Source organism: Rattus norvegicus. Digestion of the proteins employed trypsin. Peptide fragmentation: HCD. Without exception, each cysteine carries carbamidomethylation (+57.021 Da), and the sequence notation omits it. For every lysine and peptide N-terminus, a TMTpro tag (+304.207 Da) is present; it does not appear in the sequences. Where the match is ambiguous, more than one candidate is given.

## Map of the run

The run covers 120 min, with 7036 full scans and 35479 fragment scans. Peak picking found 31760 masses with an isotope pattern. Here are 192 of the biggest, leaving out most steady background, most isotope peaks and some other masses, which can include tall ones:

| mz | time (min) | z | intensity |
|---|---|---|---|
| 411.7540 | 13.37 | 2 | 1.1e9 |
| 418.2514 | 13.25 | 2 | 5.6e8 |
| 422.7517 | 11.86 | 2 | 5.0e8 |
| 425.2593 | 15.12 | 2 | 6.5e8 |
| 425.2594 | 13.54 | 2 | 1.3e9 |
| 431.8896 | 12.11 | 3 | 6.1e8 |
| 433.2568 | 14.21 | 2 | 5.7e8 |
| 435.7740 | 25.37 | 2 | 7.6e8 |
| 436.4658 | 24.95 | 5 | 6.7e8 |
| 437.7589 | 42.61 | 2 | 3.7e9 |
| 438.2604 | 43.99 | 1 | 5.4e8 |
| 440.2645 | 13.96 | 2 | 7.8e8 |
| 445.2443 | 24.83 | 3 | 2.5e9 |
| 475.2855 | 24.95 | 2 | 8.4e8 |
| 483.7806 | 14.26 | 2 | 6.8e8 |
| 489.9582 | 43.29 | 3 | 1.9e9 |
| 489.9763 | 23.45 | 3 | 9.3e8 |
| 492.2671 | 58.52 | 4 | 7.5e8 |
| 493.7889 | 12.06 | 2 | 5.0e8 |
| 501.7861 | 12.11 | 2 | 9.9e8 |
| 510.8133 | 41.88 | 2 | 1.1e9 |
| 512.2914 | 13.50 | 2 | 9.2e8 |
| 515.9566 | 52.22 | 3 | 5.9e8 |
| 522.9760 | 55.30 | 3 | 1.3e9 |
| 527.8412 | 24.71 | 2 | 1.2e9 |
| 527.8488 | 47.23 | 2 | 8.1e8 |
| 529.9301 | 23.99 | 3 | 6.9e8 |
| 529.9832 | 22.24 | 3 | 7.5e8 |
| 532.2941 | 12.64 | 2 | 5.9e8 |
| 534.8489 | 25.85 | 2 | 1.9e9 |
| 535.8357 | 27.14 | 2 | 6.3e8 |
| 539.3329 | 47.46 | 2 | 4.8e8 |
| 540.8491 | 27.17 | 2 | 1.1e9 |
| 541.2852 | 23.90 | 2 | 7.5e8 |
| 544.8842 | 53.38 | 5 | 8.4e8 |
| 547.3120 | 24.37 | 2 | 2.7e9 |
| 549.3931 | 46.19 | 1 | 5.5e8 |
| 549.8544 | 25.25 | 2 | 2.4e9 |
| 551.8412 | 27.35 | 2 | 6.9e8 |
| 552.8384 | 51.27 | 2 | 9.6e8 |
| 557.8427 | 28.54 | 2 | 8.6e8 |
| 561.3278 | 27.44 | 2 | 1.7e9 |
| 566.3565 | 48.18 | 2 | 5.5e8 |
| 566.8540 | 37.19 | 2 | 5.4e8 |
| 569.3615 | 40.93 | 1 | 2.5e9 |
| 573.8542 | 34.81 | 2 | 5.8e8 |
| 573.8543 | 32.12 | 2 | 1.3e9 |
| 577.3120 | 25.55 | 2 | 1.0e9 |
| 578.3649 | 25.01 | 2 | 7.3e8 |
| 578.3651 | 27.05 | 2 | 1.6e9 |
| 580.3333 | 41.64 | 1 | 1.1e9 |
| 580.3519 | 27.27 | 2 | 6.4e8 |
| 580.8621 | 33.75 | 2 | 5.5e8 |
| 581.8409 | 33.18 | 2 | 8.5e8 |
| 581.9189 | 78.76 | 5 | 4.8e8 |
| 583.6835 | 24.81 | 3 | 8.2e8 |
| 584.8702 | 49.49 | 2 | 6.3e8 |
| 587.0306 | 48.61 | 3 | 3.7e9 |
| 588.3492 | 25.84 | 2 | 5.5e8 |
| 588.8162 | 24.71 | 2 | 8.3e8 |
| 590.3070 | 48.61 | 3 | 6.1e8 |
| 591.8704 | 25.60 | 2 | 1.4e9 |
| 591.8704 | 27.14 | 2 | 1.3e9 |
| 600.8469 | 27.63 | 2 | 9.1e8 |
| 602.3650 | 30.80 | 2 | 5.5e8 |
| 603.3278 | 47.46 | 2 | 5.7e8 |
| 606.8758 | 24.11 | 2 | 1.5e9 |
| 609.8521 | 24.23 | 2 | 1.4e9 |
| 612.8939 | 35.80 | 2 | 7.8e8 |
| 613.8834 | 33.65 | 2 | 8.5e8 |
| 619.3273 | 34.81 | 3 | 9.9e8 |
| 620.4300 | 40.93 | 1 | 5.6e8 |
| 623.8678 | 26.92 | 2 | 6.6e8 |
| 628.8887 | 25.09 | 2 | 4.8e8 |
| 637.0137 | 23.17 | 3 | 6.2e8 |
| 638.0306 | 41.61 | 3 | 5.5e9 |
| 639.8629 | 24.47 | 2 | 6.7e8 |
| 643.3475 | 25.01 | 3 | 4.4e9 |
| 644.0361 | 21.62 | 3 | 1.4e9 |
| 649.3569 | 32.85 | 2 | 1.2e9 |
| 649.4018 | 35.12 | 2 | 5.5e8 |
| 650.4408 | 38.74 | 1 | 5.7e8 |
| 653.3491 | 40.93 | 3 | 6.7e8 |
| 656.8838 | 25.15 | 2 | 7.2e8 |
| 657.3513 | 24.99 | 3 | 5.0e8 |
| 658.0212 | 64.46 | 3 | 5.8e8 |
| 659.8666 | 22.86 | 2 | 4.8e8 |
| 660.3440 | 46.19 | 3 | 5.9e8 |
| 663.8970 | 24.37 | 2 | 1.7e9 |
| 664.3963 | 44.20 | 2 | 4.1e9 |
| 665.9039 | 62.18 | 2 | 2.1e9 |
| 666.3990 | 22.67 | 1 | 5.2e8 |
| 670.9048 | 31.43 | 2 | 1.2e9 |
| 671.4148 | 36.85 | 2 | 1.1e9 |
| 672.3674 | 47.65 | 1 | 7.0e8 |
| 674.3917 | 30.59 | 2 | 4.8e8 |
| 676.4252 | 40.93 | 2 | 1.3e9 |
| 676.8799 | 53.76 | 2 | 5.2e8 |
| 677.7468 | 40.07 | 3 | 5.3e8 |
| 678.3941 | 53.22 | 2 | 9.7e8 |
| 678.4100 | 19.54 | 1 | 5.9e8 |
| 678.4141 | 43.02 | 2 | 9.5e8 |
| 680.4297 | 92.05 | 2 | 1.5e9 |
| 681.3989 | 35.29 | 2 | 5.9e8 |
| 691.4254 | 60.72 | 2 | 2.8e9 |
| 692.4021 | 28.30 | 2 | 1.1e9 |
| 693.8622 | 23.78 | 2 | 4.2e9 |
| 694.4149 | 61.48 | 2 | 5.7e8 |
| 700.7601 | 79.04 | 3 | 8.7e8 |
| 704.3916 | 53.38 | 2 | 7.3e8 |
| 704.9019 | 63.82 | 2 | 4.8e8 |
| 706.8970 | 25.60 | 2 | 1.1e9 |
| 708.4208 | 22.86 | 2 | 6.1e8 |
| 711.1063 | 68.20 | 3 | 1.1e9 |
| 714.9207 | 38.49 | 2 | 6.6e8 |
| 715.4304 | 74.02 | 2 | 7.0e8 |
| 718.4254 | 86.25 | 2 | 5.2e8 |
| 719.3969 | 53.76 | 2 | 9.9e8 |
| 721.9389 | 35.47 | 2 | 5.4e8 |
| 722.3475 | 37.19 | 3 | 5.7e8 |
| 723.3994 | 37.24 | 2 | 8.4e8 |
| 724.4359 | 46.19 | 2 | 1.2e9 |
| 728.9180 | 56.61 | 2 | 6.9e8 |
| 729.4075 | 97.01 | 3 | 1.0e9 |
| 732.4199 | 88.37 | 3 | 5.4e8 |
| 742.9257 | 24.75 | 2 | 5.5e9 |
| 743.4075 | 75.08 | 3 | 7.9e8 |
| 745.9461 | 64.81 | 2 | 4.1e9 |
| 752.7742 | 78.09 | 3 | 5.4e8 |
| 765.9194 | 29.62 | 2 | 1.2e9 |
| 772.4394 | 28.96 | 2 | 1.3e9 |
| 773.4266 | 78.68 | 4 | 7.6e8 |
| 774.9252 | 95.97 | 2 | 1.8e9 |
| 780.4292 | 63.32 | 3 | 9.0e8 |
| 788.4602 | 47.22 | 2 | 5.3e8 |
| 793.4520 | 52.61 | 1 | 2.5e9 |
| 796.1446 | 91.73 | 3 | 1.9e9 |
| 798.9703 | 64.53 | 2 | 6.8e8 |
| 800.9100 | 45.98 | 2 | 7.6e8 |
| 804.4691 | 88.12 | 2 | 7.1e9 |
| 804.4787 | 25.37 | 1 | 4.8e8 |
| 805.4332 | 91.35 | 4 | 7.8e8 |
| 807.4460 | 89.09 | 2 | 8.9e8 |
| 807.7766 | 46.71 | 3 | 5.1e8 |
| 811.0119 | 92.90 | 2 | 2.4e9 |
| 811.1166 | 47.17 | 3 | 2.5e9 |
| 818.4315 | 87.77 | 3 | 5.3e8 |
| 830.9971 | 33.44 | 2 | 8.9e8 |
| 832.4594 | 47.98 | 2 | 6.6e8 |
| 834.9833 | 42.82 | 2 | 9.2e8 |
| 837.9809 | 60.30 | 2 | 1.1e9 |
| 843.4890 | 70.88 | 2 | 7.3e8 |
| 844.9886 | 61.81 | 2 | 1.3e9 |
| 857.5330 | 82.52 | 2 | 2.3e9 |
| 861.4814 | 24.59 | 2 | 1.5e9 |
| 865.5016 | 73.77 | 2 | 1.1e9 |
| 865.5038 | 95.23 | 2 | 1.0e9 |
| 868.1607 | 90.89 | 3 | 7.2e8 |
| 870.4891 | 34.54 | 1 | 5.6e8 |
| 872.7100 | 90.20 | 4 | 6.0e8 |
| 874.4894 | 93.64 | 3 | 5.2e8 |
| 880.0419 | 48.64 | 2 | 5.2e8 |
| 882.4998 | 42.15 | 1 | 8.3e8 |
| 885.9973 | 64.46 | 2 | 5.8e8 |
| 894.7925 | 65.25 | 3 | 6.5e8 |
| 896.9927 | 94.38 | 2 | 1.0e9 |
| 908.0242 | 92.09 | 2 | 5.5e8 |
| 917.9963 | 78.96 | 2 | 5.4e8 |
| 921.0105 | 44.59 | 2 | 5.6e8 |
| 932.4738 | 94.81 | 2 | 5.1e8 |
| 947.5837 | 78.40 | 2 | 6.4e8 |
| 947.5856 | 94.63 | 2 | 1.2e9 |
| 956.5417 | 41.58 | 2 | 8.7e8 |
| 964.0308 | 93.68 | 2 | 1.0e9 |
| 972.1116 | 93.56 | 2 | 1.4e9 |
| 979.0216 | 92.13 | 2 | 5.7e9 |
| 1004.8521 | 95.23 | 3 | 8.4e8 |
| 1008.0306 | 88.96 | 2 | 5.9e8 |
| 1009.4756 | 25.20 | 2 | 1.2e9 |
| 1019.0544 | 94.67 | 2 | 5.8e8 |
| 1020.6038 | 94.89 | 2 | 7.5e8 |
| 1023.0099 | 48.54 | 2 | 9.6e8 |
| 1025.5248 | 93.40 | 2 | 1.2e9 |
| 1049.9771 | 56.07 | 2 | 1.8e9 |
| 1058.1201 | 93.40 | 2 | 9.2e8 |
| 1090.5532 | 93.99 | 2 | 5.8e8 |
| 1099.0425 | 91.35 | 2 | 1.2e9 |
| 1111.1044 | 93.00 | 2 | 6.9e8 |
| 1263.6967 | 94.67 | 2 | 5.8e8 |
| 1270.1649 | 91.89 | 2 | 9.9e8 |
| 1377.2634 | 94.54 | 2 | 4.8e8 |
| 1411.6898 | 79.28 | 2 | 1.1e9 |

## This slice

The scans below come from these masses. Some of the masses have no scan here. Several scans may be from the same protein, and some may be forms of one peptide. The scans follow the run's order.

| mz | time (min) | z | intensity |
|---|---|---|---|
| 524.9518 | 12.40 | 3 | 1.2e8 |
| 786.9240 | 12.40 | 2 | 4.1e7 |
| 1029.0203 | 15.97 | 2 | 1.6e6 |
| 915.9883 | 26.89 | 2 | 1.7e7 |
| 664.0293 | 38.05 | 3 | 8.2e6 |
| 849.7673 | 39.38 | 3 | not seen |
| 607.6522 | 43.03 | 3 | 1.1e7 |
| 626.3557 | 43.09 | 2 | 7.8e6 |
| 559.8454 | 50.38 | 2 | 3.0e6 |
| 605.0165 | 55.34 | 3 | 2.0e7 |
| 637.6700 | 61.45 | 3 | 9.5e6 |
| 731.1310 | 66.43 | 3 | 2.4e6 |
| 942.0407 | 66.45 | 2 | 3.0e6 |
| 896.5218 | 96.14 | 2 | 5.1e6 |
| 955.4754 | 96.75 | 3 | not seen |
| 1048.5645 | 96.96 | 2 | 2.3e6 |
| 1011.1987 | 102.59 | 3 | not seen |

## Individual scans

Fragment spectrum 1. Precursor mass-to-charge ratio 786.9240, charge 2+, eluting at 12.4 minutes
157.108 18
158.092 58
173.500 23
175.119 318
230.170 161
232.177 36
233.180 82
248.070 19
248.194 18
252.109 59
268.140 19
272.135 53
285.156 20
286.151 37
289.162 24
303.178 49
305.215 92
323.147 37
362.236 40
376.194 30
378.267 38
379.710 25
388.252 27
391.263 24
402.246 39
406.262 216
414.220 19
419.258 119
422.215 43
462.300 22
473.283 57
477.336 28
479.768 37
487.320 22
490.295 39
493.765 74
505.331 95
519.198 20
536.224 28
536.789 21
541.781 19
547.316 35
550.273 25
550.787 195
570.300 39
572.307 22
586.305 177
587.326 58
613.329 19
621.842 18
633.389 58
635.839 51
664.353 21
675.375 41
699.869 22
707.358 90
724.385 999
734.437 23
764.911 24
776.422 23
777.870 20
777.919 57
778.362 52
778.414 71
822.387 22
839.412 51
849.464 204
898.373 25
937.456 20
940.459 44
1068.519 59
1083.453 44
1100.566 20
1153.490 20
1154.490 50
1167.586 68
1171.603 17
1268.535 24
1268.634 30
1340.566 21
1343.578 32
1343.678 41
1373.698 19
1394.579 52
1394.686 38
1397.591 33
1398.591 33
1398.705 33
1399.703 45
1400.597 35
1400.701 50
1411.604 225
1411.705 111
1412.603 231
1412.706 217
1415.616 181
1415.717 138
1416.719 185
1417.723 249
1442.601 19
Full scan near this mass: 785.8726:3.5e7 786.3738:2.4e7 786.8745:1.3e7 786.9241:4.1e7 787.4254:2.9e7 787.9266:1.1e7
Possible identities:
1. TVQTDHNAVQR (prob. 99%)
Protein: AP-1 complex subunit gamma (Ap1g1, A0A8I5Y697)
Identified fragments:
* 157.11 = y1-H2O
* 158.09 = y1-NH3
* 175.12 = y1
* 252.11 = int HN
* 285.16 = int NAV
* 286.15 = y2-NH3
* 303.18 = y2
* 305.22 = intact tag
* 323.15 = int HNA
* 378.27 = a1
* 402.25 = y3
* 406.26 = b1
* 422.22 = int HNAV
* 473.28 = y4
* 477.34 = a2
* 487.32 = b2-H2O
* 493.77 = b6 2+
* 505.33 = b2
* 541.78 = b7-H2O 2+
* 550.79 = b7 2+
* 570.30 = y5-NH3
* 586.31 = b8 2+
* 587.33 = y5
* 633.39 = b3
* 635.84 = b9 2+
* 699.87 = b10 2+
* 707.36 = y6-NH3
* 724.39 = y6
* 734.44 = b4
* 777.92 = precursor-H2O 2+
* 778.41 = precursor-NH3 2+
* 822.39 = y7-NH3
* 839.41 = y7
* 849.46 = b5
* 940.46 = y8
* 1068.52 = y9
* 1100.57 = b7
* 1167.59 = y10
* 1171.60 = b8

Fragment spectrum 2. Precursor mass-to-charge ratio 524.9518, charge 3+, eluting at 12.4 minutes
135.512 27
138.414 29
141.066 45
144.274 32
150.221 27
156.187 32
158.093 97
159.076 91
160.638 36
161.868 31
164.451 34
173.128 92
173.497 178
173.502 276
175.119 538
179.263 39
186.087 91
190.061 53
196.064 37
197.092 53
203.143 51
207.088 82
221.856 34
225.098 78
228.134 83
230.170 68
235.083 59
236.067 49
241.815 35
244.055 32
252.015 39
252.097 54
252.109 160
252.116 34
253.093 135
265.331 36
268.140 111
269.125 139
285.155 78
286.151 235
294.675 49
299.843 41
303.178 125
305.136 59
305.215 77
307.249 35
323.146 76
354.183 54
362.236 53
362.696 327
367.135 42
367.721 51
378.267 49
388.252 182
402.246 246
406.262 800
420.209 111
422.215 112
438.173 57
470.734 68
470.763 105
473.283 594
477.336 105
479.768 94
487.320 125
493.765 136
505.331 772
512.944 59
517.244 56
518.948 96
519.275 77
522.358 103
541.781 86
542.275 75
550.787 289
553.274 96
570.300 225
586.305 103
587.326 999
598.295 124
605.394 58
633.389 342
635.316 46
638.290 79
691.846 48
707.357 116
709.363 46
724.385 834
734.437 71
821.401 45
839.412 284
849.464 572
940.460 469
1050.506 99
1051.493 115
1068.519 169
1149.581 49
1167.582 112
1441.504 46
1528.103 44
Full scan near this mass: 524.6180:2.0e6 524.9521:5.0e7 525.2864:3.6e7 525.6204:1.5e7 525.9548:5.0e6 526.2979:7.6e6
Same neutral mass as scan 1, at another charge and at about the same time. Recurring here: scan 1's y3, y4, y5, y6, y7, y8, y9 and y10.
Possible identities:
1. TVQTDHNAVQR (prob. 99%)
Protein: AP-1 complex subunit gamma (Ap1g1, A0A8I5Y697)
Identified fragments:
* 158.09 = y1-NH3
* 175.12 = y1
* 186.09 = int NA
* 225.10 = int DH-CO
* 228.13 = int VQ
* 252.11 = int HN
* 253.09 = int DH
* 285.16 = int NAV
* 286.15 = y2-NH3
* 303.18 = y2
* 305.22 = intact tag
* 323.15 = int HNA
* 354.18 = y6-NH3 2+
* 362.70 = y6 2+
* 367.14 = int DHN
* 378.27 = a1
* 402.25 = y3
* 406.26 = b1
* 420.21 = y7 2+
* 422.22 = int HNAV
* 438.17 = int DHNA
* 470.73 = y8 2+
* 473.28 = y4
* 477.34 = a2
* 487.32 = b2-H2O
* 493.77 = b6 2+
* 505.33 = b2
* 518.95 = precursor-H2O 3+
* 519.28 = precursor-NH3 3+
* 541.78 = b7-H2O 2+
* 542.28 = b7-NH3 2+
* 550.79 = b7 2+
* 570.30 = y5-NH3
* 586.31 = b8 2+
* 587.33 = y5
* 605.39 = a3
* 633.39 = b3
* 707.36 = y6-NH3
* 724.39 = y6
* 734.44 = b4
* 821.40 = y7-H2O
* 839.41 = y7
* 849.46 = b5
* 940.46 = y8
* 1050.51 = y9-H2O
* 1051.49 = y9-NH3
* 1068.52 = y9
* 1149.58 = y10-H2O
* 1167.58 = y10

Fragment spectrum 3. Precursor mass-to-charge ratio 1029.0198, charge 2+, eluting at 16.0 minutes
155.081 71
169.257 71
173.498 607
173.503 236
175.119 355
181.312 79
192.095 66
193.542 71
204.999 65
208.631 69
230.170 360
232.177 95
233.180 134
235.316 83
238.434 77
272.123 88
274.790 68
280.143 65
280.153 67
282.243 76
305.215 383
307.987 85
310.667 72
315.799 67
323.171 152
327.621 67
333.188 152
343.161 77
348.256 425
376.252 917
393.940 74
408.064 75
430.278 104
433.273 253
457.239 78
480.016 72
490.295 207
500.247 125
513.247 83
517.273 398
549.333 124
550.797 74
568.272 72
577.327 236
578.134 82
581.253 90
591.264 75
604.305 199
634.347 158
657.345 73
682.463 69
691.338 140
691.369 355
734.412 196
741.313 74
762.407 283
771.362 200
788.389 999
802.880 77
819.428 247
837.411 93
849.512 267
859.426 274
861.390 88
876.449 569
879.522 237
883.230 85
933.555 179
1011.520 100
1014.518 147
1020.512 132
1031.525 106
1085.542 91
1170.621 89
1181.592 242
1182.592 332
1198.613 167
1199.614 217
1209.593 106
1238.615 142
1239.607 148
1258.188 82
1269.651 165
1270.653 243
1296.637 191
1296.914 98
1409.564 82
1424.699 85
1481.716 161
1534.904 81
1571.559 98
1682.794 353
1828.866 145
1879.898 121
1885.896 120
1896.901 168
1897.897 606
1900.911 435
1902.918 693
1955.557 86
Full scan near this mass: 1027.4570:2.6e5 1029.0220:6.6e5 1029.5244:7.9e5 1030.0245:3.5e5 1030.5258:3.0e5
Possible identities:
1. AGGSGGAGGPGPAAPSSPSSAR (prob. 99%)
Protein: ubiquitinyl hydrolase 1 (Usp31, D3ZU27)
Identified fragments:
* 155.08 = int GP
* 175.12 = y1
* 272.12 = int PSS
* 305.22 = intact tag
* 323.17 = int PGPA
* 333.19 = y3
* 343.16 = int APSS
* 348.26 = a1
* 376.25 = b1
* 433.27 = b2
* 490.30 = b3
* 500.25 = y5-NH3
* 517.27 = y5
* 549.33 = a4
* 577.33 = b4
* 604.31 = y6
* 634.35 = b5
* 691.34 = y7
* 691.37 = b6
* 734.41 = a7
* 762.41 = b7
* 771.36 = y8-NH3
* 788.39 = y8
* 819.43 = b8
* 859.43 = y9
* 876.45 = b9
* 1020.51 = precursor-NH3 2+
* 1170.62 = a13
* 1181.59 = y13
* 1182.59 = y13 13C
* 1198.61 = b13
* 1199.61 = b13 13C
* 1238.62 = y14
* 1239.61 = y14 13C
* 1269.65 = b14
* 1270.65 = b14 13C

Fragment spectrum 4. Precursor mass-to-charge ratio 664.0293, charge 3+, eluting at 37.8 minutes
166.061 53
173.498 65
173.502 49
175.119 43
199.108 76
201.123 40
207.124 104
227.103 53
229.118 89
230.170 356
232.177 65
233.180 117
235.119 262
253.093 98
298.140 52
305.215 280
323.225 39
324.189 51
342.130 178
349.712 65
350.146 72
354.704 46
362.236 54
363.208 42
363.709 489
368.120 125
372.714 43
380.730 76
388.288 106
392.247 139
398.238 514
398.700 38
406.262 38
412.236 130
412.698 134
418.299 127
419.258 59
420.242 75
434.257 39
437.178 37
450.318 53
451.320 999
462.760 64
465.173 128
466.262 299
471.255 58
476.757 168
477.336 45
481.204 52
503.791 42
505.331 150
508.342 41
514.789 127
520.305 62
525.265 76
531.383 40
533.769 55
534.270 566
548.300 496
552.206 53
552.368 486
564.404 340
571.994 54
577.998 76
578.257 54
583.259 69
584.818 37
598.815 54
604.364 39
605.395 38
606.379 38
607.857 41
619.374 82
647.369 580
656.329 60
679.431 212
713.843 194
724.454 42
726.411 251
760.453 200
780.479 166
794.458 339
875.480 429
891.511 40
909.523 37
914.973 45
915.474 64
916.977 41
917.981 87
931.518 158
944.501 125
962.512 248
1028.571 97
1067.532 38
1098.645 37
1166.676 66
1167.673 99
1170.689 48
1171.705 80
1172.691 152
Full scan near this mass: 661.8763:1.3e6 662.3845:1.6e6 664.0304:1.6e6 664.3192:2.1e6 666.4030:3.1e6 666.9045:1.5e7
Possible identities:
1. GGEVLDSPHDDIK (prob. 99%)
Protein: ATP-dependent clpX-like chaperone, mitochondrial (Clpx, Q5U2U0)
Identified fragments:
* 305.22 = intact tag
* 350.15 = int PHD
* 362.24 = b1
* 368.12 = int HDD
* 419.26 = b2
* 437.18 = int DSPH
* 451.32 = y1
* 465.17 = int PHDD
* 466.26 = y5 2+
* 481.20 = int HDDI
* 514.79 = y6 2+
* 520.31 = a3
* 548.30 = b3
* 564.40 = y2
* 578.26 = int PHDDI
* 598.82 = b9 2+
* 619.37 = a4
* 647.37 = b4
* 656.33 = b10 2+
* 679.43 = y3
* 713.84 = b11 2+
* 760.45 = b5
* 794.46 = y4
* 875.48 = b6
* 931.52 = y5
* 944.50 = b7-H2O
* 962.51 = b7
* 1028.57 = y6

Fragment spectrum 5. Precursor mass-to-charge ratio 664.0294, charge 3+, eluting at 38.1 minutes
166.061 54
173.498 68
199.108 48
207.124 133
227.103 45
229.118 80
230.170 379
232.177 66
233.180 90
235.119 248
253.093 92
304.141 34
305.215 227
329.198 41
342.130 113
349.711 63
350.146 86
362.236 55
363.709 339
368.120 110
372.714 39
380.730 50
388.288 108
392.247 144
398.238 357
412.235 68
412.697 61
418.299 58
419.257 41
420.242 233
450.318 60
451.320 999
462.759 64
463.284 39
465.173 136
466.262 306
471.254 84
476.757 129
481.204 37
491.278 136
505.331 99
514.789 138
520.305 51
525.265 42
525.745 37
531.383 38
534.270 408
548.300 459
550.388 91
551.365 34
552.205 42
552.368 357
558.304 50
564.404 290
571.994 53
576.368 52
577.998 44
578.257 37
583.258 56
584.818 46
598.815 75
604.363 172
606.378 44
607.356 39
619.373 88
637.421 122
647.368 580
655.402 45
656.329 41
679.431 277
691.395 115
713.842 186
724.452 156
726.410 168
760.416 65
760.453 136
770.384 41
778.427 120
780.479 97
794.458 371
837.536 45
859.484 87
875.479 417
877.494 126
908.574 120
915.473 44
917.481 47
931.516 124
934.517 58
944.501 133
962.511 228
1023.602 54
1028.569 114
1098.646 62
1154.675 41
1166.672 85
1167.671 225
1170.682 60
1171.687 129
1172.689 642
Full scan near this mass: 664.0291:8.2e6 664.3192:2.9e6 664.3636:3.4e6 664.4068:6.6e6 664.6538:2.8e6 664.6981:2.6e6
The same precursor as scan 4 and at about the same time. The peaks in common include that scan's y1, y2, y3, y4, y5, y5 2+, y6 and y6 2+.
Possible identities:
1. GGEVLDSPHDDIK (prob. 99%)
Protein: ATP-dependent clpX-like chaperone, mitochondrial (Clpx, Q5U2U0)
Identified fragments:
* 305.22 = intact tag
* 350.15 = int PHD
* 362.24 = b1
* 368.12 = int HDD
* 419.26 = b2
* 451.32 = y1
* 465.17 = int PHDD
* 466.26 = y5 2+
* 481.20 = int HDDI
* 514.79 = y6 2+
* 520.31 = a3
* 548.30 = b3
* 558.30 = y7 2+
* 564.40 = y2
* 578.26 = int PHDDI
* 598.82 = b9 2+
* 619.37 = a4
* 647.37 = b4
* 656.33 = b10 2+
* 679.43 = y3
* 713.84 = b11 2+
* 760.45 = b5
* 770.38 = b12 2+
* 794.46 = y4
* 875.48 = b6
* 931.52 = y5
* 934.52 = a7
* 944.50 = b7-H2O
* 962.51 = b7
* 1028.57 = y6

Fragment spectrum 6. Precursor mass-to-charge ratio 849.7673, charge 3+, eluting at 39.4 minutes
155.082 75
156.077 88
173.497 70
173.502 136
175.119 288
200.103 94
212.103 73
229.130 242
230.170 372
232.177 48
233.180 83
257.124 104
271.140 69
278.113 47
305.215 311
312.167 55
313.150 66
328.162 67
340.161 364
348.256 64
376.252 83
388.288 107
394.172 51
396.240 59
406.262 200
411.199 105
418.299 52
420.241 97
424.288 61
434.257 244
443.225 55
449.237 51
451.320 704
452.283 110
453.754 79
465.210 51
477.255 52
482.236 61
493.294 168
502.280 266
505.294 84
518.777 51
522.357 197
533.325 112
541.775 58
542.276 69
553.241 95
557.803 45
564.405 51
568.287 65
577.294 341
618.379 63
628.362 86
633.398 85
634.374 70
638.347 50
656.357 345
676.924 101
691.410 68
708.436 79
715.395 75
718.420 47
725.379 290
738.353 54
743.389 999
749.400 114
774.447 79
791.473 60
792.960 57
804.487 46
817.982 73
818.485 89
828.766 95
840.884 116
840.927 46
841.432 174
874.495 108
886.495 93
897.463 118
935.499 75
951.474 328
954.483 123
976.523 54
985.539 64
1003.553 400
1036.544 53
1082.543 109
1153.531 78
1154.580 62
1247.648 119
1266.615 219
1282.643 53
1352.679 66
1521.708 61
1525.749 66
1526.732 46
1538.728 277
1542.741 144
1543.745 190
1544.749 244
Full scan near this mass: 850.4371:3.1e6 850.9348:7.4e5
Possible identities:
1. TSYSPGGQAAGAQPDM(+15.99)WAK (prob. 99%)
Protein: Prickle planar cell polarity protein 2 (Prickle2, A0ABK0LLG8)
Identified fragments:
* 200.10 = int AAG
* 212.10 = int PGG
* 257.12 = int GQA
* 271.14 = int QAA
* 305.22 = intact tag
* 328.16 = int GQAA
* 340.16 = int PGGQ
* 406.26 = b1
* 411.20 = int PGGQA
* 451.32 = y1
* 482.24 = int PGGQAA
* 493.29 = b2
* 522.36 = y2
* 628.36 = a3
* 638.35 = b3-H2O
* 656.36 = b3
* 691.41 = y3-NH3
* 708.44 = y3
* 715.40 = a4
* 725.38 = b4-H2O
* 743.39 = b4
* 791.47 = y4-CH4SO
* 897.46 = b6
* 954.48 = b7
* 1003.55 = y6-CH4SO
* 1082.54 = b8
* 1352.68 = b12
Likely interfering peptide: ELSDSVTLSSSDR [z=2] - y1 175.12, b3 634.37, b4 749.40, b6 935.50, y9 951.47, b7 1036.54, y11 1153.53, y12 1266.62, b12 1525.75

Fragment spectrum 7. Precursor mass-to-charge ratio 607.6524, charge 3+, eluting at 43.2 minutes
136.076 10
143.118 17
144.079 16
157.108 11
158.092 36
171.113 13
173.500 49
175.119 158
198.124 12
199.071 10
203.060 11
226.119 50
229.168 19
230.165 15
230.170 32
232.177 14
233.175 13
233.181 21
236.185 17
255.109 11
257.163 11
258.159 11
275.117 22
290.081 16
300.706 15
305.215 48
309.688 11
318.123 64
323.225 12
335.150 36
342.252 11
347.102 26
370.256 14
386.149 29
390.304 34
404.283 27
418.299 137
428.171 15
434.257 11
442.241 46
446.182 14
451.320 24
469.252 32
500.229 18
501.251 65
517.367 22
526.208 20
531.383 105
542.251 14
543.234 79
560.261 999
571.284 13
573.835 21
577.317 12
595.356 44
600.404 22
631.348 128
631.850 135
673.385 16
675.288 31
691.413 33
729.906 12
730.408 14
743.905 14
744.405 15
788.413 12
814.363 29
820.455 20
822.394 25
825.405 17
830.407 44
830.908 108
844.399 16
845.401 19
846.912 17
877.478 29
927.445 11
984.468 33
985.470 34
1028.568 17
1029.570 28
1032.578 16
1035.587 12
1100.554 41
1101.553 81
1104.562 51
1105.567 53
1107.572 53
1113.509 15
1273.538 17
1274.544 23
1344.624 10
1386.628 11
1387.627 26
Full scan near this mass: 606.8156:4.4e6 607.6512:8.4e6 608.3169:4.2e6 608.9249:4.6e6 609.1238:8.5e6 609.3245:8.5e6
Possible identities:
1. LLCEGLRDPQCR (prob. 99%)
Protein: Ribonuclease inhibitor (Rnh1, P29315)
Identified fragments:
* 143.12 = int GL-CO
* 157.11 = y1-H2O
* 158.09 = y1-NH3
* 171.11 = int GL
* 175.12 = y1
* 198.12 = int PQ-CO
* 226.12 = int PQ
* 290.08 = int CE
* 305.22 = intact tag
* 318.12 = y2-NH3
* 335.15 = y2
* 347.10 = int CEG
* 386.15 = int PQC
* 390.30 = a1
* 418.30 = b1
* 442.24 = int GLRD
* 446.18 = y3-NH3
* 501.25 = y8 2+
* 531.38 = b2
* 542.25 = y4-H2O
* 543.23 = y4-NH3
* 560.26 = y4
* 573.84 = b7 2+
* 631.35 = b8 2+
* 631.85 = b8 2+ 13C
* 675.29 = y5
* 691.41 = b3
* 743.91 = b10 2+
* 744.41 = b10 2+ 13C
* 814.36 = y6-NH3
* 820.46 = b4
* 877.48 = b5
* 927.45 = y7-NH3
* 984.47 = y8-NH3
* 985.47 = y8-NH3 13C
* 1113.51 = y9-NH3
* 1273.54 = y10-NH3
* 1274.54 = y10-NH3 13C
* 1386.63 = y11-NH3

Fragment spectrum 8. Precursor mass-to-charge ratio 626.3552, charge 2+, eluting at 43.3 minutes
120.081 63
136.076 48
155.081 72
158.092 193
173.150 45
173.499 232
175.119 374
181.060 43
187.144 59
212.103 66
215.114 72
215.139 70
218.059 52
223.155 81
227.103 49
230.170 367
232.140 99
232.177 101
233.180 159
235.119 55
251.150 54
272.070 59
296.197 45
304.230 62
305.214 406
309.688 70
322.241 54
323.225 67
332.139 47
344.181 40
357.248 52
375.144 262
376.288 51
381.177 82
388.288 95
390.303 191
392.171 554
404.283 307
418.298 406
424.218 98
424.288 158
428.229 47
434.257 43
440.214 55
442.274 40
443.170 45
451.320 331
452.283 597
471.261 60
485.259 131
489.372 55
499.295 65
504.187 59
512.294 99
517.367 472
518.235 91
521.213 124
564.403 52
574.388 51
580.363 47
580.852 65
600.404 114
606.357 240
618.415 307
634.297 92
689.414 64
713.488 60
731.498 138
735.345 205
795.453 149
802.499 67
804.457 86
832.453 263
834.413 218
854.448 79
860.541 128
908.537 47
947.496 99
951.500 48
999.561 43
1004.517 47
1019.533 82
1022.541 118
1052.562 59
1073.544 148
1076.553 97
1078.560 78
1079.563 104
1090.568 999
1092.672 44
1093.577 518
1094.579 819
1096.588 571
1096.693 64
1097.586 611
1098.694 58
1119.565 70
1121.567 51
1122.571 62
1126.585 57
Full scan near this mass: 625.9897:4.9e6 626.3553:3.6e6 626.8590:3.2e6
Possible identities:
1. LVTIECGR (prob. 99%)
Protein: Protein kinase C iota type (Prkci, F1M7Y5)
Identified fragments:
* 158.09 = y1-NH3
* 175.12 = y1
* 215.11 = y2-NH3
* 232.14 = y2
* 305.21 = intact tag
* 344.18 = int TIE
* 375.14 = y3-NH3
* 390.30 = a1
* 392.17 = y3
* 418.30 = b1
* 489.37 = a2
* 504.19 = y4-NH3
* 517.37 = b2
* 521.21 = y4
* 600.40 = b3-H2O
* 618.42 = b3
* 634.30 = y5
* 713.49 = b4-H2O
* 731.50 = b4
* 735.35 = y6
* 834.41 = y7
* 860.54 = b5

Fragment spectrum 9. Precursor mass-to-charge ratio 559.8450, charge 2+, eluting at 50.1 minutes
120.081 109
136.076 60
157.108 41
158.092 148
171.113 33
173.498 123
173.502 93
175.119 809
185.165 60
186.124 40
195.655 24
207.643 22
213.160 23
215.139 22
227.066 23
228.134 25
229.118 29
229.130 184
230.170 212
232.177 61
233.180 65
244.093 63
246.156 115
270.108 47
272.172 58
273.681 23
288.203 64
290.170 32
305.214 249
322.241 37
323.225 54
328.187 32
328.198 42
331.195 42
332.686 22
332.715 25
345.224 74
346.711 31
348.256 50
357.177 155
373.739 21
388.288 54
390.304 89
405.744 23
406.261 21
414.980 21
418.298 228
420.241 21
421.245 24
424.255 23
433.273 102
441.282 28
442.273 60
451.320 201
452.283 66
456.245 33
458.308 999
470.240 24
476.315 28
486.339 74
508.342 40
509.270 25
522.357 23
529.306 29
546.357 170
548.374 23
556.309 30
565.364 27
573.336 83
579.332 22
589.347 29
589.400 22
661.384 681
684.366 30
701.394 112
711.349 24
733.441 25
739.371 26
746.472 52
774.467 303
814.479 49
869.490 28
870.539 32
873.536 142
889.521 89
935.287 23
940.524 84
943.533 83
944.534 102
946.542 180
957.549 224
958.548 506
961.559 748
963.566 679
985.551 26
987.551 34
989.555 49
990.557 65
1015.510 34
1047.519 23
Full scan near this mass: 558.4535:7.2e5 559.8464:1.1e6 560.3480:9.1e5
Possible identities:
1. IQDLVAR (prob. 99%)
Protein: Pleckstrin homology domain-containing family O member 1 (Plekho1, Q5BJM5)
Identified fragments:
* 157.11 = y1-H2O
* 158.09 = y1-NH3
* 171.11 = int VA
* 175.12 = y1
* 185.17 = int LV-CO
* 213.16 = int LV
* 229.12 = int DL
* 229.13 = y2-NH3
* 244.09 = int QD
* 246.16 = y2
* 305.21 = intact tag
* 328.19 = int DLV
* 328.20 = y3-NH3
* 345.22 = y3
* 357.18 = int QDL
* 390.30 = a1
* 418.30 = b1
* 441.28 = y4-NH3
* 456.25 = int QDLV
* 458.31 = y4
* 546.36 = b2
* 556.31 = y5-NH3
* 573.34 = y5
* 661.38 = b3
* 684.37 = y6-NH3
* 701.39 = y6
* 746.47 = a4
* 774.47 = b4
* 873.54 = b5

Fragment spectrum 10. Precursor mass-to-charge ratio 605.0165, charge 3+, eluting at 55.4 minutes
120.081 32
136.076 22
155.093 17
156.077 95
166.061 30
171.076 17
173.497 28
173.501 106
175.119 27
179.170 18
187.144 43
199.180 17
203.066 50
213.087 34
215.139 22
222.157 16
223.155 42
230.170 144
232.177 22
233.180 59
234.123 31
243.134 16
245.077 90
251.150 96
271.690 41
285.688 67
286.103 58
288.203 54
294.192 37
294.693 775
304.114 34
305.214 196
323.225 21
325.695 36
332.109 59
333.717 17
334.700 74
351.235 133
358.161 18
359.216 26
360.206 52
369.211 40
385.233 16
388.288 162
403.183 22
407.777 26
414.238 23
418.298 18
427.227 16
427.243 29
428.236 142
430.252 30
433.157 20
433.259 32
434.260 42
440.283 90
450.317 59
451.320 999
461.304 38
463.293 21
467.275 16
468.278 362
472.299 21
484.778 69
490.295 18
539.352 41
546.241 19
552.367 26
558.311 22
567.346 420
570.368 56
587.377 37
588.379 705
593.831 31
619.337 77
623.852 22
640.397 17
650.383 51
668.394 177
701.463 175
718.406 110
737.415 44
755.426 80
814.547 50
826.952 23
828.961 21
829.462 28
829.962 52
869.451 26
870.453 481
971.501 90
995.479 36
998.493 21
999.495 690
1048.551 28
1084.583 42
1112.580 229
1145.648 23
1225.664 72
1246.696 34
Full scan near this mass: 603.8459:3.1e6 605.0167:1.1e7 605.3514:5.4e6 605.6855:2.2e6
Possible identities:
1. YVTSDELLHK (prob. 99%)
Protein: Prickle planar cell polarity protein 2 (Prickle2, A0ABK0LLG8)
Identified fragments:
* 136.08 = immonium Y
* 203.07 = int SD
* 215.14 = int EL-CO
* 223.16 = int LH-CO
* 243.13 = int EL
* 245.08 = int DE
* 251.15 = int LH
* 286.10 = int TSD-H2O
* 294.69 = y2 2+
* 304.11 = int TSD
* 305.21 = intact tag
* 332.11 = int SDE
* 351.24 = y3 2+
* 358.16 = int DEL
* 403.18 = int VTSD
* 407.78 = y4 2+
* 433.16 = int TSDE
* 440.28 = a1
* 451.32 = y1
* 463.29 = y5-H2O 2+
* 468.28 = b1
* 472.30 = y5 2+
* 539.35 = a2
* 567.35 = b2
* 570.37 = y2-H2O
* 588.38 = y2
* 623.85 = y8 2+
* 640.40 = a3
* 650.38 = b3-H2O
* 668.39 = b3
* 701.46 = y3
* 737.42 = b4-H2O
* 755.43 = b4
* 814.55 = y4
* 870.45 = b5
* 971.50 = a6
* 999.50 = b6
* 1084.58 = a7
* 1112.58 = b7
* 1145.65 = y7
* 1225.66 = b8
* 1246.70 = y8

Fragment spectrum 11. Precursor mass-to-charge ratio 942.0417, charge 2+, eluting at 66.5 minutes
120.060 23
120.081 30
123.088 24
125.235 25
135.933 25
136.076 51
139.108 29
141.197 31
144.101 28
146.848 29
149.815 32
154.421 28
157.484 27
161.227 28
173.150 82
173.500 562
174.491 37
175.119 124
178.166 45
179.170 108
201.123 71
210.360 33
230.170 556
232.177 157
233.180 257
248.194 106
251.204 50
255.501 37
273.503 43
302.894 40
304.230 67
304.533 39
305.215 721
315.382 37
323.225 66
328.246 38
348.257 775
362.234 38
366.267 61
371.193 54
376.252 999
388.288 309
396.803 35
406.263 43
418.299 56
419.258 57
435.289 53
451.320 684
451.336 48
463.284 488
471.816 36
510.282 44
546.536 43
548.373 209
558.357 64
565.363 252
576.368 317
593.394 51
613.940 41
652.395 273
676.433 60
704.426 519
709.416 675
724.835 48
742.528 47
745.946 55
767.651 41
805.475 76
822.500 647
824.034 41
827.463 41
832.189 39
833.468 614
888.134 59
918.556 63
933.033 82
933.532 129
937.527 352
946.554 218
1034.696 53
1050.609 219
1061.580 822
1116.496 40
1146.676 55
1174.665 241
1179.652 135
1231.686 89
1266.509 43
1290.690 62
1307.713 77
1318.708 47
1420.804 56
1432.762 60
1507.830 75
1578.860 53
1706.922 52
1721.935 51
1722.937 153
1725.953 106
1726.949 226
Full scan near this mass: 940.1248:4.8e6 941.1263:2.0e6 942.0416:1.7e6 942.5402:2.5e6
Possible identities:
1. ASLQELDLGSNK (prob. 99%)
Protein: Ribonuclease inhibitor (Rnh1, P29315)
Identified fragments:
* 201.12 = int SL
* 305.22 = intact tag
* 348.26 = a1
* 371.19 = int LQE
* 376.25 = b1
* 435.29 = a2
* 451.32 = y1
* 463.28 = b2
* 548.37 = a3
* 558.36 = b3-H2O
* 565.36 = y2
* 576.37 = b3
* 652.40 = y3
* 676.43 = a4
* 704.43 = b4
* 709.42 = y4
* 805.48 = y5-NH3
* 822.50 = y5
* 833.47 = b5
* 918.56 = a6
* 933.03 = precursor-H2O 2+
* 933.53 = precursor-NH3 2+
* 937.53 = y6
* 946.55 = b6
* 1050.61 = y7
* 1061.58 = b7
* 1146.68 = a8
* 1174.67 = b8
* 1179.65 = y8
* 1231.69 = b9
* 1290.69 = y9-NH3
* 1307.71 = y9
* 1318.71 = b10
* 1420.80 = y10
* 1432.76 = b11
* 1507.83 = y11

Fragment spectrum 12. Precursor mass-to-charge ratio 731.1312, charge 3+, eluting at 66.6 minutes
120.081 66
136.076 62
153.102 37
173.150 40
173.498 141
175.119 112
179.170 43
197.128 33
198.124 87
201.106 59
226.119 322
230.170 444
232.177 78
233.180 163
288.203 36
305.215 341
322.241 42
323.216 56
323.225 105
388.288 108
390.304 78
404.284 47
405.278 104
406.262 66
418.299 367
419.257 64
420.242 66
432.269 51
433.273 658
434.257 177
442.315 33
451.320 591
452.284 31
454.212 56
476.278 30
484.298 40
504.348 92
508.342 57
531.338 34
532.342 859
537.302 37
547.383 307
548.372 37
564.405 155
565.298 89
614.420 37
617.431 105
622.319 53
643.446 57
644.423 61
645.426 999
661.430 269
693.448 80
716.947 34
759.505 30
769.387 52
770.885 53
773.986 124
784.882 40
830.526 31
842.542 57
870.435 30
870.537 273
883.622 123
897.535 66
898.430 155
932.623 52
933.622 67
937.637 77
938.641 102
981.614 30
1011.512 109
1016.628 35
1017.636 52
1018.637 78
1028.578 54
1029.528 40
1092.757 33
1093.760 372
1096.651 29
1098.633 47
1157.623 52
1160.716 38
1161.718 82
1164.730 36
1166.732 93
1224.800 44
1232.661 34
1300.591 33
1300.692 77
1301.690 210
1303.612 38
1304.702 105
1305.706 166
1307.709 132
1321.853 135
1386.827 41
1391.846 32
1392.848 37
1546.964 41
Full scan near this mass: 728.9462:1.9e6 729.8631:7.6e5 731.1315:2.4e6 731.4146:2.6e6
Possible identities:
1. QVLPQPMPIKK (prob. 99%)
Protein: Rabphilin-3A (Rph3a, P47709)
Identified fragments:
* 198.12 = int PQ-CO
* 226.12 = int PQ
* 305.22 = intact tag
* 405.28 = a1
* 433.27 = b1
* 442.32 = y2 2+
* 451.32 = y1
* 454.21 = int PQPM
* 504.35 = a2
* 532.34 = b2
* 547.38 = y4 2+
* 617.43 = a3
* 643.45 = int PIK
* 645.43 = b3
* 661.43 = y6 2+
* 716.95 = y7-NH3 2+
* 773.99 = y8 2+
* 830.53 = y9 2+
* 842.54 = a5
* 870.54 = b5
* 883.62 = y2
* 1093.76 = y4
* 1098.63 = b7
* 1224.80 = y5
* 1321.85 = y6
* 1546.96 = y8

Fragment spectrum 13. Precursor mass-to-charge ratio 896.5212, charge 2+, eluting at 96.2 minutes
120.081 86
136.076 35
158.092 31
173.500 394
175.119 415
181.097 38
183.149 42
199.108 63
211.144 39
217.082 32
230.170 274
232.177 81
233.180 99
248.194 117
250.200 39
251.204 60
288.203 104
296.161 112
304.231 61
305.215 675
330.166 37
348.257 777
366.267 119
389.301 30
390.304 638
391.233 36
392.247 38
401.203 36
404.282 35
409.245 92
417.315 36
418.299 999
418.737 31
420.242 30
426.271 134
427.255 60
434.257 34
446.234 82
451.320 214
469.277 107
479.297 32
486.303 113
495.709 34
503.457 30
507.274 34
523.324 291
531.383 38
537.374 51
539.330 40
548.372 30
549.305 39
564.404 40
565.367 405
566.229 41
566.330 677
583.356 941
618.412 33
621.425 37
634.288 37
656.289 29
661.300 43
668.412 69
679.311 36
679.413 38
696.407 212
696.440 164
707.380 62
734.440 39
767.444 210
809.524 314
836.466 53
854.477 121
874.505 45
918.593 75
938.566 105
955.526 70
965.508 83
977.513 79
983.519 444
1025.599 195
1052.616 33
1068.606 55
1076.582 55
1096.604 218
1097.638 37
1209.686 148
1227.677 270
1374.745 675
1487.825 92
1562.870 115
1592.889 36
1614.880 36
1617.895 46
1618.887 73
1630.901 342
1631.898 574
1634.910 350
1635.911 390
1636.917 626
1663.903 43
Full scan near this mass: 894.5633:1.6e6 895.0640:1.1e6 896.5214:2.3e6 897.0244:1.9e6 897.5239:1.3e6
Possible identities:
1. IFMASEILPPTLR (prob. 99%)
Protein: Ras GTPase-activating protein 1 (Rasa1, P50904)
Identified fragments:
* 120.08 = immonium F
* 158.09 = y1-NH3
* 175.12 = y1
* 181.10 = int PT-H2O
* 183.15 = int LP-CO
* 199.11 = int PT
* 211.14 = int LP
* 217.08 = int SE
* 288.20 = y2
* 296.16 = int PPT
* 305.22 = intact tag
* 330.17 = int SEI
* 390.30 = a1
* 401.20 = int ASEI
* 409.25 = int LPPT
* 418.30 = b1
* 469.28 = y4-NH3
* 486.30 = y4
* 537.37 = a2
* 565.37 = b2
* 566.33 = y5-NH3
* 583.36 = y5
* 668.41 = a3
* 679.41 = y6-NH3
* 696.41 = b3
* 696.44 = y6
* 767.44 = b4
* 809.52 = y7
* 836.47 = b5-H2O
* 854.48 = b5
* 938.57 = y8
* 955.53 = a6
* 965.51 = b6-H2O
* 983.52 = b6
* 1025.60 = y9
* 1068.61 = a7
* 1096.60 = b7
* 1209.69 = b8
* 1227.68 = y11
* 1374.75 = y12

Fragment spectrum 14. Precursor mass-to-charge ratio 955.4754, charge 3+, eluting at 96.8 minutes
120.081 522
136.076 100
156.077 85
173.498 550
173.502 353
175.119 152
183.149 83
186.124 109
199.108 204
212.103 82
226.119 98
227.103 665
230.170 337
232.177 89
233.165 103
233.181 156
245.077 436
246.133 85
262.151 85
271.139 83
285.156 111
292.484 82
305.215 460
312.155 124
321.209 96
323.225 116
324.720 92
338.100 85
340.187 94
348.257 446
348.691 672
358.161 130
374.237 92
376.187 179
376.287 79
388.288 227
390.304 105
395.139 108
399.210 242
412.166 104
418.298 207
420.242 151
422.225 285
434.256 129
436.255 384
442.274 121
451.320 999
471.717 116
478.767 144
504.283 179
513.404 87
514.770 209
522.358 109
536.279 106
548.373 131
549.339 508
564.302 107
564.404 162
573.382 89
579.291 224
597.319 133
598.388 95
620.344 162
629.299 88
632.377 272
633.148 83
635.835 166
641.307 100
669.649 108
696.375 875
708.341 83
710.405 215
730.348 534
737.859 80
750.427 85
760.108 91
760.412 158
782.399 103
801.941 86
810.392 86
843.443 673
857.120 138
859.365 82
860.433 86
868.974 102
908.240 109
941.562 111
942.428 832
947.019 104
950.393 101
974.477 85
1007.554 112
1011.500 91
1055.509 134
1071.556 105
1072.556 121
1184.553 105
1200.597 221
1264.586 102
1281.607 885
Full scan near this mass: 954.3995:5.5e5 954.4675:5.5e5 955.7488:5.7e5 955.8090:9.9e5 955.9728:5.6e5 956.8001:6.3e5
Possible identities:
1. MIM(+15.99)FLDELGNVPELPDTTEHSR (prob. 99%)
Protein: Ras GTPase-activating protein 1 (Rasa1, P50904)
Identified fragments:
* 120.08 = immonium F
* 175.12 = y1
* 262.15 = y2
* 271.14 = int GNV
* 285.16 = int LGN
* 305.22 = intact tag
* 340.19 = int PEL
* 358.16 = int LDE
* 376.19 = int FLD
* 399.21 = y3
* 436.26 = b1
* 471.72 = y8 2+
* 549.34 = b2
* 629.30 = y5
* 632.38 = b3-CH4SO
* 641.31 = y11 2+
* 696.38 = b3
* 730.35 = y6
* 810.39 = y21 3+
* 843.44 = b4
* 942.43 = y8
* 1007.55 = b6-CH4SO
* 1011.50 = y18 2+
* 1055.51 = y9
* 1071.56 = b6
* 1072.56 = b6 13C
* 1184.55 = y10
* 1200.60 = b7
* 1264.59 = y11-NH3
* 1281.61 = y11

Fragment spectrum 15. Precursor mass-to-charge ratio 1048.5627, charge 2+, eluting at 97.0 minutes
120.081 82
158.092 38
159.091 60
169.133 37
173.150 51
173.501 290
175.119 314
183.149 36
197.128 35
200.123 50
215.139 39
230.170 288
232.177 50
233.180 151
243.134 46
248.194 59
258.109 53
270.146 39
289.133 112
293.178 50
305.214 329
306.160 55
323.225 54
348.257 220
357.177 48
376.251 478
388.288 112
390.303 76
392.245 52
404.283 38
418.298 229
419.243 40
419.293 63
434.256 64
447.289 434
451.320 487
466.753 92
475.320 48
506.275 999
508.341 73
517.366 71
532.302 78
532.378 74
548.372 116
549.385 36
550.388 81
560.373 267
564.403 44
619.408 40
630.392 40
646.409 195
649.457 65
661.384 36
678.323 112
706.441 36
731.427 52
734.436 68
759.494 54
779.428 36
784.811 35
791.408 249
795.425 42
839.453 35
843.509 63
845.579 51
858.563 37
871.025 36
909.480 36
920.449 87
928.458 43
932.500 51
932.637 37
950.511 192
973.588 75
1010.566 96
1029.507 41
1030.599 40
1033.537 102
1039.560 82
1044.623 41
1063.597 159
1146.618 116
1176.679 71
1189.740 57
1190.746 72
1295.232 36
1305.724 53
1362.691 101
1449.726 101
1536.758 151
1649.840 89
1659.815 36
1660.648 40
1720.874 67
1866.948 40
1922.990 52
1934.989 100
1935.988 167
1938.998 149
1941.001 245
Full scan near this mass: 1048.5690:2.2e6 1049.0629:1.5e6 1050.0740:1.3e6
Possible identities:
1. AALSSSELLELGDSLMR (prob. 99%)
Protein: Ankyrin repeat and IBR domain-containing protein 1 (Ankib1, D4A731)
Identified fragments:
* 158.09 = y1-NH3
* 175.12 = y1
* 215.14 = int EL-CO
* 243.13 = int EL
* 289.13 = y2-NH3
* 305.21 = intact tag
* 306.16 = y2
* 348.26 = a1
* 376.25 = b1
* 419.24 = y3
* 419.29 = a2
* 447.29 = b2
* 506.28 = y4
* 532.38 = a3
* 560.37 = b3
* 678.32 = y6
* 706.44 = a5
* 734.44 = b5
* 791.41 = y7
* 920.45 = y8
* 932.50 = b7-H2O
* 950.51 = b7
* 1033.54 = y9
* 1039.56 = precursor-H2O 2+
* 1063.60 = b8
* 1146.62 = y10
* 1176.68 = b9
* 1305.72 = b10
* 1362.69 = y12
* 1449.73 = y13
* 1536.76 = y14
* 1649.84 = y15
* 1720.87 = y16

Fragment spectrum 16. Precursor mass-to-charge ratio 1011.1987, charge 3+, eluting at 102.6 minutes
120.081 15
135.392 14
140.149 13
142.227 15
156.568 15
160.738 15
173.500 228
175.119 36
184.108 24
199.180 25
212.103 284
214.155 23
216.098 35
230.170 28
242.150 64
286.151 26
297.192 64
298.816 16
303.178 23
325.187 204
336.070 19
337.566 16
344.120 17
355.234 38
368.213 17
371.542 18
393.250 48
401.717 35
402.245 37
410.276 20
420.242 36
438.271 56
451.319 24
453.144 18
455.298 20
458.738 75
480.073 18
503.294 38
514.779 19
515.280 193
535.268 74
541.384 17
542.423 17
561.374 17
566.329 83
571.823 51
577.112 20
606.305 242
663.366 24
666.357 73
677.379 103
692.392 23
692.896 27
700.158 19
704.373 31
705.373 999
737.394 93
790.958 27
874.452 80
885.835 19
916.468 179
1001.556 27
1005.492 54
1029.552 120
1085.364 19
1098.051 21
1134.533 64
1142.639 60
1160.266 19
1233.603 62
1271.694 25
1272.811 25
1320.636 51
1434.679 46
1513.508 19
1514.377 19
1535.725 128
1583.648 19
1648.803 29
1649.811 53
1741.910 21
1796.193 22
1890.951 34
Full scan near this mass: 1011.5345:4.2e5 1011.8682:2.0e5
Possible identities:
1. DDAVPNLIQLITNSVEMHAYTVQR (prob. 99%)
Protein: AP-1 complex subunit gamma (Ap1g1, A0A8I5Y697)
Identified fragments:
* 175.12 = y1
* 184.11 = int PN-CO
* 212.10 = int PN
* 214.16 = int IQ-CO
* 216.10 = int TN
* 242.15 = int IQ
* 286.15 = y2-NH3
* 303.18 = y2
* 325.19 = int PNL
* 355.23 = int LIQ
* 402.25 = y3
* 420.24 = b1
* 438.27 = int PNLI
* 503.29 = y4
* 535.27 = b2
* 566.33 = int PNLIQ
* 606.31 = b3
* 666.36 = y5
* 677.38 = a4
* 705.37 = b4
* 737.39 = y6
* 874.45 = y7
* 916.47 = b6
* 1001.56 = a7
* 1005.49 = y8
* 1029.55 = b7
* 1134.53 = y9
* 1142.64 = b8
* 1233.60 = y10
* 1320.64 = y11
* 1434.68 = y12
* 1535.73 = y13
* 1648.80 = y14
* 1649.81 = y14 13C

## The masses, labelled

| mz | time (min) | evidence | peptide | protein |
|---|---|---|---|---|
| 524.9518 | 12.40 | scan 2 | TVQTDHNAVQR | Ap1g1 |
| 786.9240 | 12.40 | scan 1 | TVQTDHNAVQR | Ap1g1 |
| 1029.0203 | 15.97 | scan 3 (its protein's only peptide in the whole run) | AGGSGGAGGPGPAAPSSPSSAR | Usp31 (rests on one peptide) |
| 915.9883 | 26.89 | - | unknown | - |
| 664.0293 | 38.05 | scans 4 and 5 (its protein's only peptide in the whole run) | GGEVLDSPHDDIK | Clpx (rests on one peptide) |
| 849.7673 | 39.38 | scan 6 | TSYSPGGQAAGAQPDM(+15.99)WAK | Prickle2 |
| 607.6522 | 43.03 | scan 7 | LLCEGLRDPQCR | Rnh1 |
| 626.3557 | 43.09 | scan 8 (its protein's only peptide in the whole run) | LVTIECGR | Prkci (rests on one peptide) |
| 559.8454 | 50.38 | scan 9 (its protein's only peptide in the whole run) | IQDLVAR | Plekho1 (rests on one peptide) |
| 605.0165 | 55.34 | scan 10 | YVTSDELLHK | Prickle2 |
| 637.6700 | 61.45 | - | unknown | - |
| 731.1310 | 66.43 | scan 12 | QVLPQPMPIKK | Rph3a |
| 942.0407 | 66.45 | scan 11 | ASLQELDLGSNK | Rnh1 |
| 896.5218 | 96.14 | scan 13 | IFMASEILPPTLR | Rasa1 |
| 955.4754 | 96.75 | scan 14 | MIM(+15.99)FLDELGNVPELPDTTEHSR | Rasa1 |
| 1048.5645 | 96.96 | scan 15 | AALSSSELLELGDSLMR | Ankib1 |
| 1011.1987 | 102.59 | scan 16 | DDAVPNLIQLITNSVEMHAYTVQR | Ap1g1 |

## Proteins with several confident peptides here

- Scans 1, 2 and 16: 2 peptides of AP-1 complex subunit gamma (Ap1g1, A0A8I5Y697). These scans cover residues 363-373 and 463-486 of its 850 residues.
- Scans 6 and 10: 2 peptides of Prickle planar cell polarity protein 2 (Prickle2, A0ABK0LLG8). These scans cover residues 426-444 and 806-815 of its 847 residues.
- Scans 7 and 11: 2 peptides of Ribonuclease inhibitor (Rnh1, P29315). These scans cover residues 127-138 and 222-233 of its 456 residues.
- Scans 13 and 14: 2 peptides of Ras GTPase-activating protein 1 (Rasa1, P50904). These scans cover residues 850-862 and 958-979 of its 1038 residues.